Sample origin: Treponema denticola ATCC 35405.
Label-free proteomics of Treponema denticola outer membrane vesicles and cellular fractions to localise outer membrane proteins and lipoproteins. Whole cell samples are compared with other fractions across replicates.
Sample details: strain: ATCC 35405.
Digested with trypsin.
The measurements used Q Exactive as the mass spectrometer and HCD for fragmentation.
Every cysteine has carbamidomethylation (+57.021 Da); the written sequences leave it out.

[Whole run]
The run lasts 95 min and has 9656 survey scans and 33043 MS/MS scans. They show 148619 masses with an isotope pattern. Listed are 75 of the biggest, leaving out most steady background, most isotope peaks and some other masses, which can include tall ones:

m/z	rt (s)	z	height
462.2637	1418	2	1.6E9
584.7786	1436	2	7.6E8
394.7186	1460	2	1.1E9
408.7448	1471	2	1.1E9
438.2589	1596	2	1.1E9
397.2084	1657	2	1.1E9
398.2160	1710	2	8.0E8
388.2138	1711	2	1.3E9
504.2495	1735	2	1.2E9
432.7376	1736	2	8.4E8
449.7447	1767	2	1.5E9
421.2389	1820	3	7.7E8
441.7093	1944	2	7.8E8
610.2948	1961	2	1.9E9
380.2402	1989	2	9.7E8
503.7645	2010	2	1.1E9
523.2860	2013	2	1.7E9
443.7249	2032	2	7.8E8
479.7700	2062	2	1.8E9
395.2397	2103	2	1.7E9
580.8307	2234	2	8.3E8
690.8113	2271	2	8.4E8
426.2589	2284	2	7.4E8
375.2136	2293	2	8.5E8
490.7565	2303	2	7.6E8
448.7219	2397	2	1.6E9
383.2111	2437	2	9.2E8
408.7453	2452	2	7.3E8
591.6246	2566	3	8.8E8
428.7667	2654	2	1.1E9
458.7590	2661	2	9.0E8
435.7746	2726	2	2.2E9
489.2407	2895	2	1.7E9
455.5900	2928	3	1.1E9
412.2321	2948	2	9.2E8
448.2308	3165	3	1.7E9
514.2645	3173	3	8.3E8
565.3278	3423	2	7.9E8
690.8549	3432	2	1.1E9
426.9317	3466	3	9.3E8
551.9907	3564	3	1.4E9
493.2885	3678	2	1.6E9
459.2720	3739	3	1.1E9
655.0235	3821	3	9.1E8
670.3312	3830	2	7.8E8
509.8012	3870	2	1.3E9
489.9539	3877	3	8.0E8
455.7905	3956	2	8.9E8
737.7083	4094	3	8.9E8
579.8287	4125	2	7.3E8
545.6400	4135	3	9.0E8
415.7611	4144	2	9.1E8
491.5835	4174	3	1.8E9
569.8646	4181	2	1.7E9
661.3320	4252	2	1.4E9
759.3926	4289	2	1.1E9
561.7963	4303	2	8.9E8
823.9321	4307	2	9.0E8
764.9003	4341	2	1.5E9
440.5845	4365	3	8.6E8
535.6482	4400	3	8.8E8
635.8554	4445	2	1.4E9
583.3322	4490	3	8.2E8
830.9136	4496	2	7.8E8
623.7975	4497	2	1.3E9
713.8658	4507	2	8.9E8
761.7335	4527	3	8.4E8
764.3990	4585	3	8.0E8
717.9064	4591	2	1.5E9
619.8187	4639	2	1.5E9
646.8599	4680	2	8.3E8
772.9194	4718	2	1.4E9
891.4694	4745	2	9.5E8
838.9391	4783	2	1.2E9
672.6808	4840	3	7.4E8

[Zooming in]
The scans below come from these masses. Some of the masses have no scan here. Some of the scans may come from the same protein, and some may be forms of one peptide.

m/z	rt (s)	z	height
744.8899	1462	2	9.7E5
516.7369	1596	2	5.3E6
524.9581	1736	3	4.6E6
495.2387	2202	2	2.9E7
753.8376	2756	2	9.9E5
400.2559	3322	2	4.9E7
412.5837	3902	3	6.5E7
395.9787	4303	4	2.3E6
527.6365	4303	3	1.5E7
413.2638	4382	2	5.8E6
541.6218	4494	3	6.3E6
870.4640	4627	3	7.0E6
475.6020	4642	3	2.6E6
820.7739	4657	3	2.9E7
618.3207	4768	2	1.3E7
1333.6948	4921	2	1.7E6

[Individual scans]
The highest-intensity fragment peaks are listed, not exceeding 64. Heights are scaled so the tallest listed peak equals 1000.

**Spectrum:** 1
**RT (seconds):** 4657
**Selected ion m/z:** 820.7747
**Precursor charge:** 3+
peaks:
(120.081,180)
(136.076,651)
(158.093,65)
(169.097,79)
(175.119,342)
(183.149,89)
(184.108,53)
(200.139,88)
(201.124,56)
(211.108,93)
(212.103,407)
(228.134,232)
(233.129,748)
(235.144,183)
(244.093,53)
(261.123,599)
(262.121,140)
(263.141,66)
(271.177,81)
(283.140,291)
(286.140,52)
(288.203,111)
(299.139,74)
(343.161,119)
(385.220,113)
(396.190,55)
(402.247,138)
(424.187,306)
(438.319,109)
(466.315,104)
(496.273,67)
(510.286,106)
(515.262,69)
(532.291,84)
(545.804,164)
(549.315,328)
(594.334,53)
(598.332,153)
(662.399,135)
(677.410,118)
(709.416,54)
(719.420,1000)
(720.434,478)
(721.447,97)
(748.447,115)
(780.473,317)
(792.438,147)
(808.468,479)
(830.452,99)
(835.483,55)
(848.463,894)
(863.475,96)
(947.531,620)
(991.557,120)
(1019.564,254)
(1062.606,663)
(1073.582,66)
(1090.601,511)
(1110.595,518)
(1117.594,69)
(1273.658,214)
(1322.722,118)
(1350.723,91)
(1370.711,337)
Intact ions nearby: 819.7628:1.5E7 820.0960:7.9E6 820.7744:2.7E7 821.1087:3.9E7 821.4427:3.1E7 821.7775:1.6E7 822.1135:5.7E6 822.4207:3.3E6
Peptide call: VQDVRPIPNAPYYVEGIFNLR (confidence 99%)
Explained peaks: y6 at 719.42 | y7 at 848.46 | internal PY-CO at 233.13 | a10 at 1062.61 | imm(Y) at 136.08 | y8 at 947.53 | internal PY at 261.12 | y9 at 1110.60 | b10 at 1090.60 | b7 at 808.47 | internal PN at 212.10 | y1 at 175.12 | y11 at 1370.71 | y4 at 549.32 | a7 at 780.47 | internal PYY at 424.19 | internal PNA at 283.14 | b9 at 1019.56 | b2 at 228.13 | y10 at 1273.66 | internal YV-CO at 235.14 | imm(F) at 120.08 | b10++ at 545.80 | b5 at 598.33 | internal FN at 262.12 | y3 at 402.25 | y5 at 662.40 | b3 at 343.16 | a12 at 1322.72 | y3-NH3 at 385.22 | y2 at 288.20 | b9++ at 510.29 | internal VRPI at 466.32 | y7-H2O at 830.45 | b2-NH3 at 211.11 | b12 at 1350.72 | a2 at 200.14 | y4-NH3 at 532.29 | y2-NH3 at 271.18 | internal AP at 169.10 | b10-NH3 at 1073.58 | internal YV at 263.14 | y1-NH3 at 158.09 | b11++ at 594.33 | internal PN-CO at 184.11 | internal QD at 244.09 | internal VEG at 286.14

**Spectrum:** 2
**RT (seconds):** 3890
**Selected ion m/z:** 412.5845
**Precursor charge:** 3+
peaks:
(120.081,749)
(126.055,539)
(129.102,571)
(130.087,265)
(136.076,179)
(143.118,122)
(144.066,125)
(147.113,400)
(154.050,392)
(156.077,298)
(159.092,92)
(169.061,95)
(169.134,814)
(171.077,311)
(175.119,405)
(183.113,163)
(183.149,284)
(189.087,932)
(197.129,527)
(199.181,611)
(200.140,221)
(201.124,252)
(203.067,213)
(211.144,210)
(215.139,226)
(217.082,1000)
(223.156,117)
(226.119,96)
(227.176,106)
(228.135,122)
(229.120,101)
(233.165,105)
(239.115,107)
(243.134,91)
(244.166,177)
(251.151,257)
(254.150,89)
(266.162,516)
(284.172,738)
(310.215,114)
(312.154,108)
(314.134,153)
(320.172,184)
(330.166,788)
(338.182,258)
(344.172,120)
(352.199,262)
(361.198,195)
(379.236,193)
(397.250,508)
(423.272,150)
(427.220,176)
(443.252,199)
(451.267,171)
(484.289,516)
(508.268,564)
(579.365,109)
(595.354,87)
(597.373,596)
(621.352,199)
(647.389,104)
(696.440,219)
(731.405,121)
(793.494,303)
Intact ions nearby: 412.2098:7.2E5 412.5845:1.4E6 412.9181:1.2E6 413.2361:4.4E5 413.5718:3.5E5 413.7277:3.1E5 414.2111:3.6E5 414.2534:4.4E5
Peptide call: SEIIPVISLHK (confidence 99%)
Explained peaks: b2 at 217.08 | a2 at 189.09 | b3 at 330.17 | y2 at 284.17 | y5 at 597.37 | y1-H2O at 129.10 | y2-H2O at 266.16 | y4 at 484.29 | y1 at 147.11 | y7 at 793.49 | y1-NH3 at 130.09 | internal SLH at 338.18 | y6 at 696.44 | b4 at 443.25 | internal SLH-H2O at 320.17 | internal ISLH at 451.27 | internal IPV at 310.22 | y5-H2O at 579.37 | b3-H2O at 312.15 | internal PVISLH at 647.39

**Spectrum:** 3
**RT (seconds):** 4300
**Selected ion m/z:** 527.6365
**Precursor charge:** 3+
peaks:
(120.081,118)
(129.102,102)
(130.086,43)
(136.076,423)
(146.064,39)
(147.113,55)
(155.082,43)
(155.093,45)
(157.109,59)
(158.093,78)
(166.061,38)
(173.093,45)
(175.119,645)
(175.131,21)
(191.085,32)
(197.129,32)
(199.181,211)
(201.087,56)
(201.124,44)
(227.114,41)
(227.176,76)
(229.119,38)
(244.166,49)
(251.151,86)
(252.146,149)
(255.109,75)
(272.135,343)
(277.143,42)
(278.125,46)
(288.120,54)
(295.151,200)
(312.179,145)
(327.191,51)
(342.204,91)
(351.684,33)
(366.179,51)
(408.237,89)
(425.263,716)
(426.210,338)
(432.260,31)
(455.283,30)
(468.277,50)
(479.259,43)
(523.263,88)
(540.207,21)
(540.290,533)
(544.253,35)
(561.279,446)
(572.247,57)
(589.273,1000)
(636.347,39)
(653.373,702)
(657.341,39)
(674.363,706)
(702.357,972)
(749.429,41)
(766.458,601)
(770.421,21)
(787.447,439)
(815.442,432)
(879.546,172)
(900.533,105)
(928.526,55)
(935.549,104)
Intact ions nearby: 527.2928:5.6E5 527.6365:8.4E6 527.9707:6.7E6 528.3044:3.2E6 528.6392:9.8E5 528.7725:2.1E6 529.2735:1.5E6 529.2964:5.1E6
Peptide call: RDPGYLIILDIHR (confidence 99%)
Explained peaks: b5 at 589.27 | b6 at 702.36 | y3 at 425.26 | a6 at 674.36 | y5 at 653.37 | y1 at 175.12 | y6 at 766.46 | y4 at 540.29 | a5 at 561.28 | a7 at 787.45 | b7 at 815.44 | imm(Y) at 136.08 | b2 at 272.14 | b4 at 426.21 | internal LI-CO at 199.18 | y2-NH3 at 295.15 | y7 at 879.55 | y2 at 312.18 | a8 at 900.53 | internal ILD at 342.20 | y3-NH3 at 408.24 | y4-NH3 at 523.26 | internal IH at 251.15 | y1-NH3 at 158.09 | internal LI at 227.18 | b2-NH3 at 255.11 | y1-H2O at 157.11 | b5-NH3 at 572.25 | b8 at 928.53 | y5++ at 327.19 | internal DIH at 366.18 | internal LD-CO at 201.12 | internal PG at 155.08 | internal LDIH at 479.26 | y6-NH3 at 749.43 | y5-NH3 at 636.35 | internal LD at 229.12 | b6++ at 351.68

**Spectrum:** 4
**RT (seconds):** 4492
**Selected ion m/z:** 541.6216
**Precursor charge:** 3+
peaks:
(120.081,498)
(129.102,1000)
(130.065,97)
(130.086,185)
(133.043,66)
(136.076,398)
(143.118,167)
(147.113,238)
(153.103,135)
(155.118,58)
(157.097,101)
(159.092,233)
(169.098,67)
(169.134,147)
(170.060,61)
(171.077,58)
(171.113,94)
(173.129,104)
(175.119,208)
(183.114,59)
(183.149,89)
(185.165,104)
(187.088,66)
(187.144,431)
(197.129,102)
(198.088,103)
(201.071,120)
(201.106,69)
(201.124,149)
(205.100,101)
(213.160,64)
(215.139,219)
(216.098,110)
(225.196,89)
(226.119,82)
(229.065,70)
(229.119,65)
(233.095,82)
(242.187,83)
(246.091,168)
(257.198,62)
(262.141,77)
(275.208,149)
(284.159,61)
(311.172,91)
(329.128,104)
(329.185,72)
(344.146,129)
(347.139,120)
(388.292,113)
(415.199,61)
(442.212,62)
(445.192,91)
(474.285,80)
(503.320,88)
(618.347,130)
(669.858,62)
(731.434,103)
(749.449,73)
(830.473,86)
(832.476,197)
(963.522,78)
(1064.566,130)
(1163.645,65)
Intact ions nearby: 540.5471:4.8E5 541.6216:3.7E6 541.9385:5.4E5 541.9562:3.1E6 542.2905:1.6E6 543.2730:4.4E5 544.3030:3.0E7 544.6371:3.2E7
Peptide call: MNTIVTMTLDDLKK (confidence 99%)
Explained peaks: y1-H2O at 129.10 | y1 at 147.11 | y7 at 832.48 | y1-NH3 at 130.09 | b2 at 246.09 | y2 at 275.21 | y9 at 1064.57 | y5 at 618.35 | internal LDD at 344.15 | b3 at 347.14 | y3 at 388.29 | b3-H2O at 329.13 | y6 at 731.43 | internal NTI-H2O at 311.17 | internal TLDD at 445.19 | y4 at 503.32 | y8 at 963.52 | internal NTI at 329.19 | b2-NH3 at 229.07 | y10 at 1163.65 | y2-H2O at 257.20 | b4-H2O at 442.21

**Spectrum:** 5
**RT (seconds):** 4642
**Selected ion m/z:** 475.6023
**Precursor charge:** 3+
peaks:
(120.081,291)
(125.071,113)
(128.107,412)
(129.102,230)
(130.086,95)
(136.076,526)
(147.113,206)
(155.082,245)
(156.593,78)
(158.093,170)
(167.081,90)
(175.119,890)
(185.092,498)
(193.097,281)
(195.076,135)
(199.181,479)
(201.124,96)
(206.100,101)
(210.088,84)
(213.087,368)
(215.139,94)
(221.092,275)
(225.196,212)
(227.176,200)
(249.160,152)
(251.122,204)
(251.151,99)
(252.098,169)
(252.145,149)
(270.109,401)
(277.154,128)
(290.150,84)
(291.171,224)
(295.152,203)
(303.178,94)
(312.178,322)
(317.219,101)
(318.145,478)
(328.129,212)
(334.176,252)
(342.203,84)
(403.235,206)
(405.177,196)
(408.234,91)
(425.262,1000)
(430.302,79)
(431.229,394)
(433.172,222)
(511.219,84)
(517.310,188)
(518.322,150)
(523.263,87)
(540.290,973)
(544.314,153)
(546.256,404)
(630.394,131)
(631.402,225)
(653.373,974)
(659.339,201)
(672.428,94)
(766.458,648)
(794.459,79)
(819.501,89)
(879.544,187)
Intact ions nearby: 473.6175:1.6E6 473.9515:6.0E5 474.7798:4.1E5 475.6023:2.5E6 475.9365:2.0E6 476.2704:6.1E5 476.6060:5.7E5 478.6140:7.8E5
Against scan 3, the neutral mass is about 156.10 Da lighter. Recurring here: scan 3's y1, y2, y3, y4, y5, y6 and y7. Shifted by that mass: scan 3's b4 to 270.11 (b3 here), b5 to 433.17 (b4 here), b6 to 546.26 (b5 here), b7 to 659.34 (b6 here).
Peptide call: DPGYLIILDIHR (confidence 98%)
Explained peaks: y3 at 425.26 | y5 at 653.37 | y4 at 540.29 | y1 at 175.12 | y6 at 766.46 | imm(Y) at 136.08 | a2 at 185.09 | internal LI-CO at 199.18 | internal PGY at 318.15 | b5 at 546.26 | b3 at 270.11 | internal PGYL at 431.23 | b2 at 213.09 | y2 at 312.18 | internal GY-CO at 193.10 | internal GY at 221.09 | internal GYL at 334.18 | internal PG at 155.08 | b4 at 433.17 | y2-NH3 at 295.15 | b6 at 659.34 | internal LI at 227.18 | a4 at 405.18 | y7 at 879.54 | y1-NH3 at 158.09 | b3-H2O at 252.10 | internal PGYLI at 544.31 | internal YL-CO at 249.16 | b2-H2O at 195.08 | internal YL at 277.15 | internal IH at 251.15 | y3-NH3 at 408.23 | y4-NH3 at 523.26 | internal ILD at 342.20 | y2++ at 156.59
Apparently also in the isolation window: MFEILGIK, 2+, precursor 475.77. Ions: y1 at 147.11 | y3 at 317.22 | y4 at 430.30 | y6 at 672.43 | y7 at 819.50

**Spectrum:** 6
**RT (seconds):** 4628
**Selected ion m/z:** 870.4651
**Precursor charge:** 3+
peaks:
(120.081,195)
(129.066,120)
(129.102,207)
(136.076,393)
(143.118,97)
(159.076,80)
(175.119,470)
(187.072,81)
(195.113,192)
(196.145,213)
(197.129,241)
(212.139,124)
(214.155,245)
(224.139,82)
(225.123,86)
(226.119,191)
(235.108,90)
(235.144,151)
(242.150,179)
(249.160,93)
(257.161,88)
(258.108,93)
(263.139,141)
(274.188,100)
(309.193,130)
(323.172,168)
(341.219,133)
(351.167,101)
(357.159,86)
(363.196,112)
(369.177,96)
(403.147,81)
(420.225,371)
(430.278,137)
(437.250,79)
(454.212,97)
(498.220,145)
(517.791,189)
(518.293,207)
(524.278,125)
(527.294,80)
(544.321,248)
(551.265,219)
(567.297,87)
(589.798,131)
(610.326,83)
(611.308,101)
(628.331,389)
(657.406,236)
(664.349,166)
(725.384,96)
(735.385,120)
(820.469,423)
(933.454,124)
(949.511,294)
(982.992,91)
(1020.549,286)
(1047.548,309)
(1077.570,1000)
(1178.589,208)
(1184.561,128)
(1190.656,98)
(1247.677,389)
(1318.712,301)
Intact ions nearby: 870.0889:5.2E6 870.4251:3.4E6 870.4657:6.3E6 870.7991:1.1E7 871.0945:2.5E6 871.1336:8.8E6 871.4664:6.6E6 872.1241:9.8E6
Peptide call: KEEIQPPPQMIAGIGAEYINGVVR (confidence 99%)
Explained peaks: y10 at 1077.57 | y1 at 175.12 | y7 at 820.47 | imm(Y) at 136.08 | b5 at 628.33 | y12 at 1247.68 | internal QPPP at 420.23 | b9 at 1047.55 | y13 at 1318.71 | y8 at 949.51 | y9 at 1020.55 | y5 at 544.32 | internal IQ-CO at 214.16 | y6 at 657.41 | internal PPPQM at 551.27 | b10 at 1178.59 | internal PP at 195.11 | internal QP at 226.12 | internal IQ at 242.15 | internal QPP at 323.17 | internal PPPQMI at 664.35 | y4 at 430.28 | b10++ at 589.80 | b9++ at 524.28 | internal AG at 129.07 | b6++ at 363.20 | b5-NH3 at 611.31 | y2 at 274.19 | y11 at 1190.66 | internal PPQM at 454.21 | b6 at 725.38 | b3-H2O at 369.18 | internal GAE at 258.11 | y2-NH3 at 257.16 | internal PPQMI at 567.30 | internal PQM at 357.16 | b5-H2O at 610.33 | y5-NH3 at 527.29

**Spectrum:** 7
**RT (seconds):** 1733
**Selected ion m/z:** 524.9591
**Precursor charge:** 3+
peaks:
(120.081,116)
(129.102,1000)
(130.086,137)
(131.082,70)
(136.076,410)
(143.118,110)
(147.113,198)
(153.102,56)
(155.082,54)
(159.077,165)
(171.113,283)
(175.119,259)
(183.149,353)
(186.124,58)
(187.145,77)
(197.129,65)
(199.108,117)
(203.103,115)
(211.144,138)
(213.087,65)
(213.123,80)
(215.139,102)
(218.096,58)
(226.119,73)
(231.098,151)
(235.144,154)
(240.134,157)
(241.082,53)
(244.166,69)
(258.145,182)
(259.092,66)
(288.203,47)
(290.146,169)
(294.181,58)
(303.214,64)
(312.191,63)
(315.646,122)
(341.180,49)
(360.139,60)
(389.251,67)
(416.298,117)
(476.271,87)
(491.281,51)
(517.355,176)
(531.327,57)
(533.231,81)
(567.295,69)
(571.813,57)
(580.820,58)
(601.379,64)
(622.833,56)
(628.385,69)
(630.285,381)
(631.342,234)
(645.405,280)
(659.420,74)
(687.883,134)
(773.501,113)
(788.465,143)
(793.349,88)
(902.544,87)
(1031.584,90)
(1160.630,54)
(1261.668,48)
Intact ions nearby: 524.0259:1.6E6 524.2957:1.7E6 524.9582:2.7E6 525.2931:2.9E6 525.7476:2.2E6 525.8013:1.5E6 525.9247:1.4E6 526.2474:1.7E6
Peptide call: TPLTEEEKQTIRK (confidence 99%)
Explained peaks: y1-H2O at 129.10 | a2 at 171.11 | y5 at 645.41 | y10++ at 631.34 | y1 at 147.11 | y1-NH3 at 130.09 | y11++ at 687.88 | b2 at 199.11 | y3 at 416.30 | y6 at 773.50 | y8 at 1031.58 | y7 at 902.54 | y5-NH3 at 628.39 | y2 at 303.21 | b3 at 312.19 | internal TEE at 360.14 | y9++ at 580.82 | b3-H2O at 294.18 | y9-H2O++ at 571.81 | y10-NH3++ at 622.83 | y9 at 1160.63 | y10 at 1261.67

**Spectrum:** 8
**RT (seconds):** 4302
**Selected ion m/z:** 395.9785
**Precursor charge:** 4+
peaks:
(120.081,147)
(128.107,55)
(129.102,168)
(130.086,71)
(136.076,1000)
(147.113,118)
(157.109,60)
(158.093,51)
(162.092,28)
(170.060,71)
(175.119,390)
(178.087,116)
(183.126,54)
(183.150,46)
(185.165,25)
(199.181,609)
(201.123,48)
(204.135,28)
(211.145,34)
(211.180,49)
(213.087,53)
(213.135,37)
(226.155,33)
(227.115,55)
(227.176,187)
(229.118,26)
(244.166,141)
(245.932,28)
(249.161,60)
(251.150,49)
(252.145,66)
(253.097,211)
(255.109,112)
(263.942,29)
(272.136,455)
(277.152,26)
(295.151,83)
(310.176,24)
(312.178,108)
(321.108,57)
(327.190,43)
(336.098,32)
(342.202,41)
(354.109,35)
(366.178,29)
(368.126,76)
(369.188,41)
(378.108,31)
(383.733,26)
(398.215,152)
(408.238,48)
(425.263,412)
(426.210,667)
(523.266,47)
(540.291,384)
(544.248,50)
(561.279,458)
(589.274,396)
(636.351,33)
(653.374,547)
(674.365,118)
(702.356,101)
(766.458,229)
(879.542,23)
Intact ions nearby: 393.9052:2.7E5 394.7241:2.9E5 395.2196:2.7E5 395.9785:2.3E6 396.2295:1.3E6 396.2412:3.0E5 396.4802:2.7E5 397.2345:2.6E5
Same neutral mass as scan 3, at another charge and at about the same time. Recurring here: that scan's y1, y2, y3, y4, y5, y5++, y6 and y7.
Peptide call: RDPGYLIILDIHR (confidence 99%)
Explained peaks: imm(Y) at 136.08 | b4 at 426.21 | internal LI-CO at 199.18 | y5 at 653.37 | a5 at 561.28 | b2 at 272.14 | y3 at 425.26 | b5 at 589.27 | y1 at 175.12 | y4 at 540.29 | y6 at 766.46 | internal LI at 227.18 | a4 at 398.22 | a6 at 674.37 | b2-NH3 at 255.11 | y2 at 312.18 | b6 at 702.36 | y2-NH3 at 295.15 | y1-H2O at 157.11 | internal YL-CO at 249.16 | internal DP at 213.09 | y1-NH3 at 158.09 | internal IH at 251.15 | y3-NH3 at 408.24 | internal LD-CO at 201.12 | y4-NH3 at 523.27 | y5++ at 327.19 | internal ILD at 342.20 | b3 at 369.19 | y3++ at 213.14 | y5-NH3 at 636.35 | internal DIH at 366.18 | internal LD at 229.12 | y6++ at 383.73 | internal YL at 277.15 | y7 at 879.54

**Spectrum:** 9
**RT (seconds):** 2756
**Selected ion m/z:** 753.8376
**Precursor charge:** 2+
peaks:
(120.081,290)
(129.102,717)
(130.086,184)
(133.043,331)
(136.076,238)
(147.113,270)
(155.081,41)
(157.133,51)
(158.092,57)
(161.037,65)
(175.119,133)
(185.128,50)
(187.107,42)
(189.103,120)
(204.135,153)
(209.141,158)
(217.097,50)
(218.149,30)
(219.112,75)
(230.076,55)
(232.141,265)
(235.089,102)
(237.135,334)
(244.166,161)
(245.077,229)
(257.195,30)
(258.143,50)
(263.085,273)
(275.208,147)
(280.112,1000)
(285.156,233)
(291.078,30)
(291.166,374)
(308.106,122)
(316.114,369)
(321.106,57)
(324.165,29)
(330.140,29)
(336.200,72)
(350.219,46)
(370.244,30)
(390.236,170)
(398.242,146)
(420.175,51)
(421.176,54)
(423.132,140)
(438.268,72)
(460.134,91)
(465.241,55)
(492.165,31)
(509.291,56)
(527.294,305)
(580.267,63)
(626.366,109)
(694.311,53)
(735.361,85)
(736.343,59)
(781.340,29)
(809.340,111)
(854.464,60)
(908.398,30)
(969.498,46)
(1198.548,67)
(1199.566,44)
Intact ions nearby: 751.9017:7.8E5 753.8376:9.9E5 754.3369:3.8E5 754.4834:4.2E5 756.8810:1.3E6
Peptide call: unidentified

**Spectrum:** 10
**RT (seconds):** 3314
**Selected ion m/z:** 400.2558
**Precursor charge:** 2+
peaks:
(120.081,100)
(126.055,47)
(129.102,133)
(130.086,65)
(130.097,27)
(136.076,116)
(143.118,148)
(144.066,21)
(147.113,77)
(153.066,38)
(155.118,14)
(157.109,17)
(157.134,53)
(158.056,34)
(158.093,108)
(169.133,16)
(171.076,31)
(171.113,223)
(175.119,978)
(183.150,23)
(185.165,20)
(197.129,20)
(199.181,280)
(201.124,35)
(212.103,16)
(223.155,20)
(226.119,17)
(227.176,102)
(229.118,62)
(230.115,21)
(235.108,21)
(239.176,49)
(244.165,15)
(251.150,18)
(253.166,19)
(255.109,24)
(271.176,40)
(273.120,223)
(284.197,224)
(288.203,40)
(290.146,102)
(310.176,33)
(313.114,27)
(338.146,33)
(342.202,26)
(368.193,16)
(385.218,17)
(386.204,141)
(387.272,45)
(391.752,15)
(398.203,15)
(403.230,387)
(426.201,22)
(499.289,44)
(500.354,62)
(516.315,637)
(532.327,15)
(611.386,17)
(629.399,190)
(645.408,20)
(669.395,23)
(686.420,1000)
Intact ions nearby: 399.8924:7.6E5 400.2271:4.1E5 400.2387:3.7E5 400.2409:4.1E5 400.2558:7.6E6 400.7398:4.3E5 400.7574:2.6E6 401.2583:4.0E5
Peptide call: IGIIIDR (confidence 99%)
Explained peaks: y6 at 686.42 | y1 at 175.12 | y4 at 516.32 | y3 at 403.23 | internal II-CO at 199.18 | b3 at 284.20 | b2 at 171.11 | y2-NH3 at 273.12 | y5 at 629.40 | a2 at 143.12 | y3-NH3 at 386.20 | y1-NH3 at 158.09 | internal II at 227.18 | y2 at 290.15 | internal ID at 229.12 | y4-NH3 at 499.29 | internal ID-CO at 201.12 | internal IID at 342.20 | y6-NH3 at 669.40 | y1-H2O at 157.11 | y3-H2O at 385.22 | y5-H2O at 611.39

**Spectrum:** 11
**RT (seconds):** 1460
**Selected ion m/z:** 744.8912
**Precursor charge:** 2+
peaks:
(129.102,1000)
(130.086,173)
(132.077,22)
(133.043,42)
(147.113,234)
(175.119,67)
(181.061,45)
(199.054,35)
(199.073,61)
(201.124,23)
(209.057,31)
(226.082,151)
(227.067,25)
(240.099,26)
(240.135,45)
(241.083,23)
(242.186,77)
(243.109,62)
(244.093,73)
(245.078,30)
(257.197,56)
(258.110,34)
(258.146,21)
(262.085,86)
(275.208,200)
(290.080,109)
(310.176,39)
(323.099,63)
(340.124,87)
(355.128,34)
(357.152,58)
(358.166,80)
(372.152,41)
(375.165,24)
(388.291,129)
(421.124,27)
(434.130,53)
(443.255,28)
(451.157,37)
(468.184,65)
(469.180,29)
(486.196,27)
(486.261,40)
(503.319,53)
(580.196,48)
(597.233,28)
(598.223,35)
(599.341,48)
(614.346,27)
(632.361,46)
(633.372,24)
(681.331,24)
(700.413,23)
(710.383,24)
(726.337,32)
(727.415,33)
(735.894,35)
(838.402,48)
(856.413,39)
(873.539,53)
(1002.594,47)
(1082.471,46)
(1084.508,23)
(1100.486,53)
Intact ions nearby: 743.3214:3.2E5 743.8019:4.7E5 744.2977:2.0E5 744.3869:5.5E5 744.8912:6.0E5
Peptide call: unidentified

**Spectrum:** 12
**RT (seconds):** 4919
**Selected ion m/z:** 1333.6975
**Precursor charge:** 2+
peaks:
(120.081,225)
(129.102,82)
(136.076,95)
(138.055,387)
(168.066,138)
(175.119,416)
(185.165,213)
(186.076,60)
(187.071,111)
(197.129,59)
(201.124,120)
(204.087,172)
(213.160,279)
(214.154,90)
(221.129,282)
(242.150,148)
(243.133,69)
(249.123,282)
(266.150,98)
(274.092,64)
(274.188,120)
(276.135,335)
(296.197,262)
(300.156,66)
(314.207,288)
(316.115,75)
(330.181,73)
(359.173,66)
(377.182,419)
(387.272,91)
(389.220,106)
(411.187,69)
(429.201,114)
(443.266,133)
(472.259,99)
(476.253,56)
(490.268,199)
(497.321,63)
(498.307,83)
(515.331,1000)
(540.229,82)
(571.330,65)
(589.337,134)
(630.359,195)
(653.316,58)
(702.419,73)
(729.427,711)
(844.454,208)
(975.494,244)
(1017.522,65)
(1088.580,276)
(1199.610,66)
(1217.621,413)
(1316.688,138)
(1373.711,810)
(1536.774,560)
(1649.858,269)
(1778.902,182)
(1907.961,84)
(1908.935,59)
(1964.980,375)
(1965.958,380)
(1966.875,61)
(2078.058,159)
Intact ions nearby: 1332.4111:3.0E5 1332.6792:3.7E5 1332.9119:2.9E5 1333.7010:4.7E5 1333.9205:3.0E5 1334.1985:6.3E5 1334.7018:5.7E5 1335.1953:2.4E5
Peptide call: LVTFQLGEELYGVEIMDVDQIVR (confidence 99%)
Explained peaks: y4 at 515.33 | y12 at 1373.71 | y6 at 729.43 | y13 at 1536.77 | internal TFQ at 377.18 | y1 at 175.12 | y10 at 1217.62 | y17 at 1964.98 | internal FQ at 276.14 | b3 at 314.21 | internal TF-CO at 221.13 | internal TF at 249.12 | b2 at 213.16 | y9 at 1088.58 | y14 at 1649.86 | b3-H2O at 296.20 | y8 at 975.49 | imm(F) at 120.08 | a2 at 185.17 | y7 at 844.45 | internal TFQL at 490.27 | y5 at 630.36 | y15 at 1778.90 | y18 at 2078.06 | internal QL at 242.15 | y11 at 1316.69 | b5 at 589.34 | b4-H2O at 443.27 | internal VT at 201.12 | y2 at 274.19 | internal LGEE at 429.20 | internal GE at 187.07 | internal FQL at 389.22 | imm(Y) at 136.08 | y3 at 387.27 | internal QL-CO at 214.15 | y16 at 1907.96 | y4-NH3 at 498.31 | internal GEE at 316.12 | b6 at 702.42 | internal EL at 243.13 | internal TFQ-H2O at 359.17 | internal LGE at 300.16 | y10-H2O at 1199.61 | b5-H2O at 571.33 | b9 at 1017.52 | y4-H2O at 497.32 | internal VTFQ at 476.25

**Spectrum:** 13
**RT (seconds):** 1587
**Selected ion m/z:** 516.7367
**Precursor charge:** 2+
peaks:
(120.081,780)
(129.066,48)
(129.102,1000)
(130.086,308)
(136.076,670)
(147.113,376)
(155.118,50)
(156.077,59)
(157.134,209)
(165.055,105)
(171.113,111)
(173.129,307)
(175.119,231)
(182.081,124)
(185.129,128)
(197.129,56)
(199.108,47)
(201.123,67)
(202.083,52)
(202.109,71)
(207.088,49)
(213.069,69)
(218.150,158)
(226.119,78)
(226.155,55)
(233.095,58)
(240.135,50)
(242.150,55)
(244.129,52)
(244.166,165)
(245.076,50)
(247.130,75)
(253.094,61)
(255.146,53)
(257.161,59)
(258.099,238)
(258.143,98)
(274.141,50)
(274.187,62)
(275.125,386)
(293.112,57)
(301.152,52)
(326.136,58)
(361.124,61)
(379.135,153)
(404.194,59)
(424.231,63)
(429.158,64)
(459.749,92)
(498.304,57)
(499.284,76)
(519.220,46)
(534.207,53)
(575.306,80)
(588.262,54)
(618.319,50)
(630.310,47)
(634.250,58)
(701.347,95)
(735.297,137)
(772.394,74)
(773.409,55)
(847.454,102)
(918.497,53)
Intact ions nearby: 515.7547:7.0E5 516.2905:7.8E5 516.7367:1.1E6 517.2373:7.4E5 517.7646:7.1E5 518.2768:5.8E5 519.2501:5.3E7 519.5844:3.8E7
Peptide call: SIPTDDCPK (confidence 99%)
Explained peaks: y1-H2O at 129.10 | y1 at 147.11 | y1-NH3 at 130.09 | a2 at 173.13 | y2 at 244.17 | y6 at 735.30 | b2 at 201.12 | y3 at 404.19 | y5 at 634.25 | y2-H2O at 226.16 | y4 at 519.22

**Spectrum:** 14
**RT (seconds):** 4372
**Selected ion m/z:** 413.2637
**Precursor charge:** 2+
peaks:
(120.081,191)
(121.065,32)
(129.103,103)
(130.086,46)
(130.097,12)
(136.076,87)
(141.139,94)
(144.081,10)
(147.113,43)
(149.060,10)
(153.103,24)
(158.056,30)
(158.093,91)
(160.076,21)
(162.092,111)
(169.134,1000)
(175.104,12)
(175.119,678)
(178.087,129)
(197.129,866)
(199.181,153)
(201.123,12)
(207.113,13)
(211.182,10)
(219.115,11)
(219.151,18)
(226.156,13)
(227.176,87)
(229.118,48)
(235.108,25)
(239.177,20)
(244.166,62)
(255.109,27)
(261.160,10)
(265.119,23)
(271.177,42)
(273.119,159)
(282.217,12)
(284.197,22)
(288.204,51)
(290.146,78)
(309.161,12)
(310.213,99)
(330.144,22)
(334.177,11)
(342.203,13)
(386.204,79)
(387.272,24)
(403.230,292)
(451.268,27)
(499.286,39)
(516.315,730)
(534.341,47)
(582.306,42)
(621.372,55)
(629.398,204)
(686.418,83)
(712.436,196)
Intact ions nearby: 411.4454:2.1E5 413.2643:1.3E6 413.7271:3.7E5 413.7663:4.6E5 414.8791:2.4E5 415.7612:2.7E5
Peptide call: [+26.0157]-IGIIIDR (confidence 45%) / [+26.0157]-IGILIDR (confidence 45%)
These differ only by I and L, which have the same mass.
Explained peaks (first sequence): a2 at 169.13 | b2 at 197.13 | y4 at 516.32 | y1 at 175.12 | y3 at 403.23 | y5 at 629.40 | y2-NH3 at 273.12 | internal II-CO at 199.18 | b3 at 310.21 | y1-NH3 at 158.09 | internal II at 227.18 | y6 at 686.42 | y3-NH3 at 386.20 | y2 at 290.15 | internal ID at 229.12 | y4-NH3 at 499.29 | internal GII at 284.20 | internal IID at 342.20 | internal ID-CO at 201.12 | a3 at 282.22

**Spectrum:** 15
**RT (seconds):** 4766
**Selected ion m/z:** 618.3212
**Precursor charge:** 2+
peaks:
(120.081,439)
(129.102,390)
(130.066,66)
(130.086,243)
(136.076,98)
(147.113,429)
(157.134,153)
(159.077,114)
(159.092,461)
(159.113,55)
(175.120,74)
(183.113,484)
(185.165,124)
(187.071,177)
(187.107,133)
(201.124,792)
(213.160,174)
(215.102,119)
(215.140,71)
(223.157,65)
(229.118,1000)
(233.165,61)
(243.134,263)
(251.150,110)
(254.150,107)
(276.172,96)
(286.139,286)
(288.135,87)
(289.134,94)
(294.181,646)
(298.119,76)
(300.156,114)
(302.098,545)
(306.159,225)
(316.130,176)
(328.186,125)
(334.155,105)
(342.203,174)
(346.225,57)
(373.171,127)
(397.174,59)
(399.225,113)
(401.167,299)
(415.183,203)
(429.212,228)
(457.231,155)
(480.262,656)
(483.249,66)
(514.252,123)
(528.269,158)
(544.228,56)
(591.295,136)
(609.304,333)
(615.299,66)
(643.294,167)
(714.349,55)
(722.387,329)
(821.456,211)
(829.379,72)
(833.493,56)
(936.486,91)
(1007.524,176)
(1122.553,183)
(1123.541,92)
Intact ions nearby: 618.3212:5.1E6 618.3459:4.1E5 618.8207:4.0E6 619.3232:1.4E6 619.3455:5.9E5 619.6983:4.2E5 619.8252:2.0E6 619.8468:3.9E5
Peptide call: IDADVLEWFK (confidence 99%)
Explained peaks: b2 at 229.12 | a2 at 201.12 | y3 at 480.26 | y2 at 294.18 | internal DAD at 302.10 | imm(W) at 159.09 | imm(F) at 120.08 | y1 at 147.11 | y1-H2O at 129.10 | y4 at 609.30 | y5 at 722.39 | internal DADV at 401.17 | internal ADV at 286.14 | internal LE at 243.13 | y1-NH3 at 130.09 | internal LEW at 429.21 | internal WF-CO at 306.16 | y6 at 821.46 | b4 at 415.18 | y9 at 1122.55 | internal DA at 187.07 | y8 at 1007.52 | internal EW at 316.13 | internal VLE at 342.20 | internal VL at 213.16 | internal DVLE at 457.23 | y4-H2O at 591.30 | internal DV-CO at 187.11 | internal DVL at 328.19 | internal VL-CO at 185.17 | b5 at 514.25 | internal DV at 215.10 | internal DA-CO at 159.08 | b3 at 300.16 | internal ADVL at 399.23 | internal WF at 334.16 | y2-H2O at 276.17 | y7 at 936.49 | internal EW-CO at 288.14 | internal EW-H2O at 298.12 | internal LE-CO at 215.14 | b4-H2O at 397.17

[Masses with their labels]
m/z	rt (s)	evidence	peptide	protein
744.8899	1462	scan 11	unknown	-
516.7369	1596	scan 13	SIPTDDCPK	BrnA antitoxin family protein (Q73M75)
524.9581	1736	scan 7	TPLTEEEKQTIRK	BrnA antitoxin family protein (Q73M75)
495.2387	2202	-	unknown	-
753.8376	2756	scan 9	unknown	-
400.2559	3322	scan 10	IGIIIDR	cheW-2
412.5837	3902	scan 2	SEIIPVISLHK	cheW-2
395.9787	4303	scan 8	RDPGYLIILDIHR	cheW-2
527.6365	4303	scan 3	RDPGYLIILDIHR	cheW-2
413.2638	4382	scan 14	[+26.0157]-IGIIIDR (I or L uncertain)	cheW-2
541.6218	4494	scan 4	MNTIVTMTLDDLKK	BrnA antitoxin family protein (Q73M75)
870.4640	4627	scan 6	KEEIQPPPQMIAGIGAEYINGVVR	cheW-2
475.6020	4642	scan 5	DPGYLIILDIHR	cheW-2
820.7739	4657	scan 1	VQDVRPIPNAPYYVEGIFNLR	cheW-2
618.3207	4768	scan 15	IDADVLEWFK	BrnA antitoxin family protein (Q73M75)
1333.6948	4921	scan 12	LVTFQLGEELYGVEIMDVDQIVR	cheW-2

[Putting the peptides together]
- Scans 1, 2, 3, 5, 6, 8, 10, 12 and 14: 7 peptides of Purine-binding chemotaxis protein (cheW-2, Q73MC0). These scans cover residues 21-75, 104-110 and 119-155 of its 168 residues.
- Scans 4, 7, 13 and 15: 4 peptides of BrnA antitoxin family protein (TDE_1634, Q73M75). These scans cover residues 1-27, 30-38 and 63-72 of its 92 residues.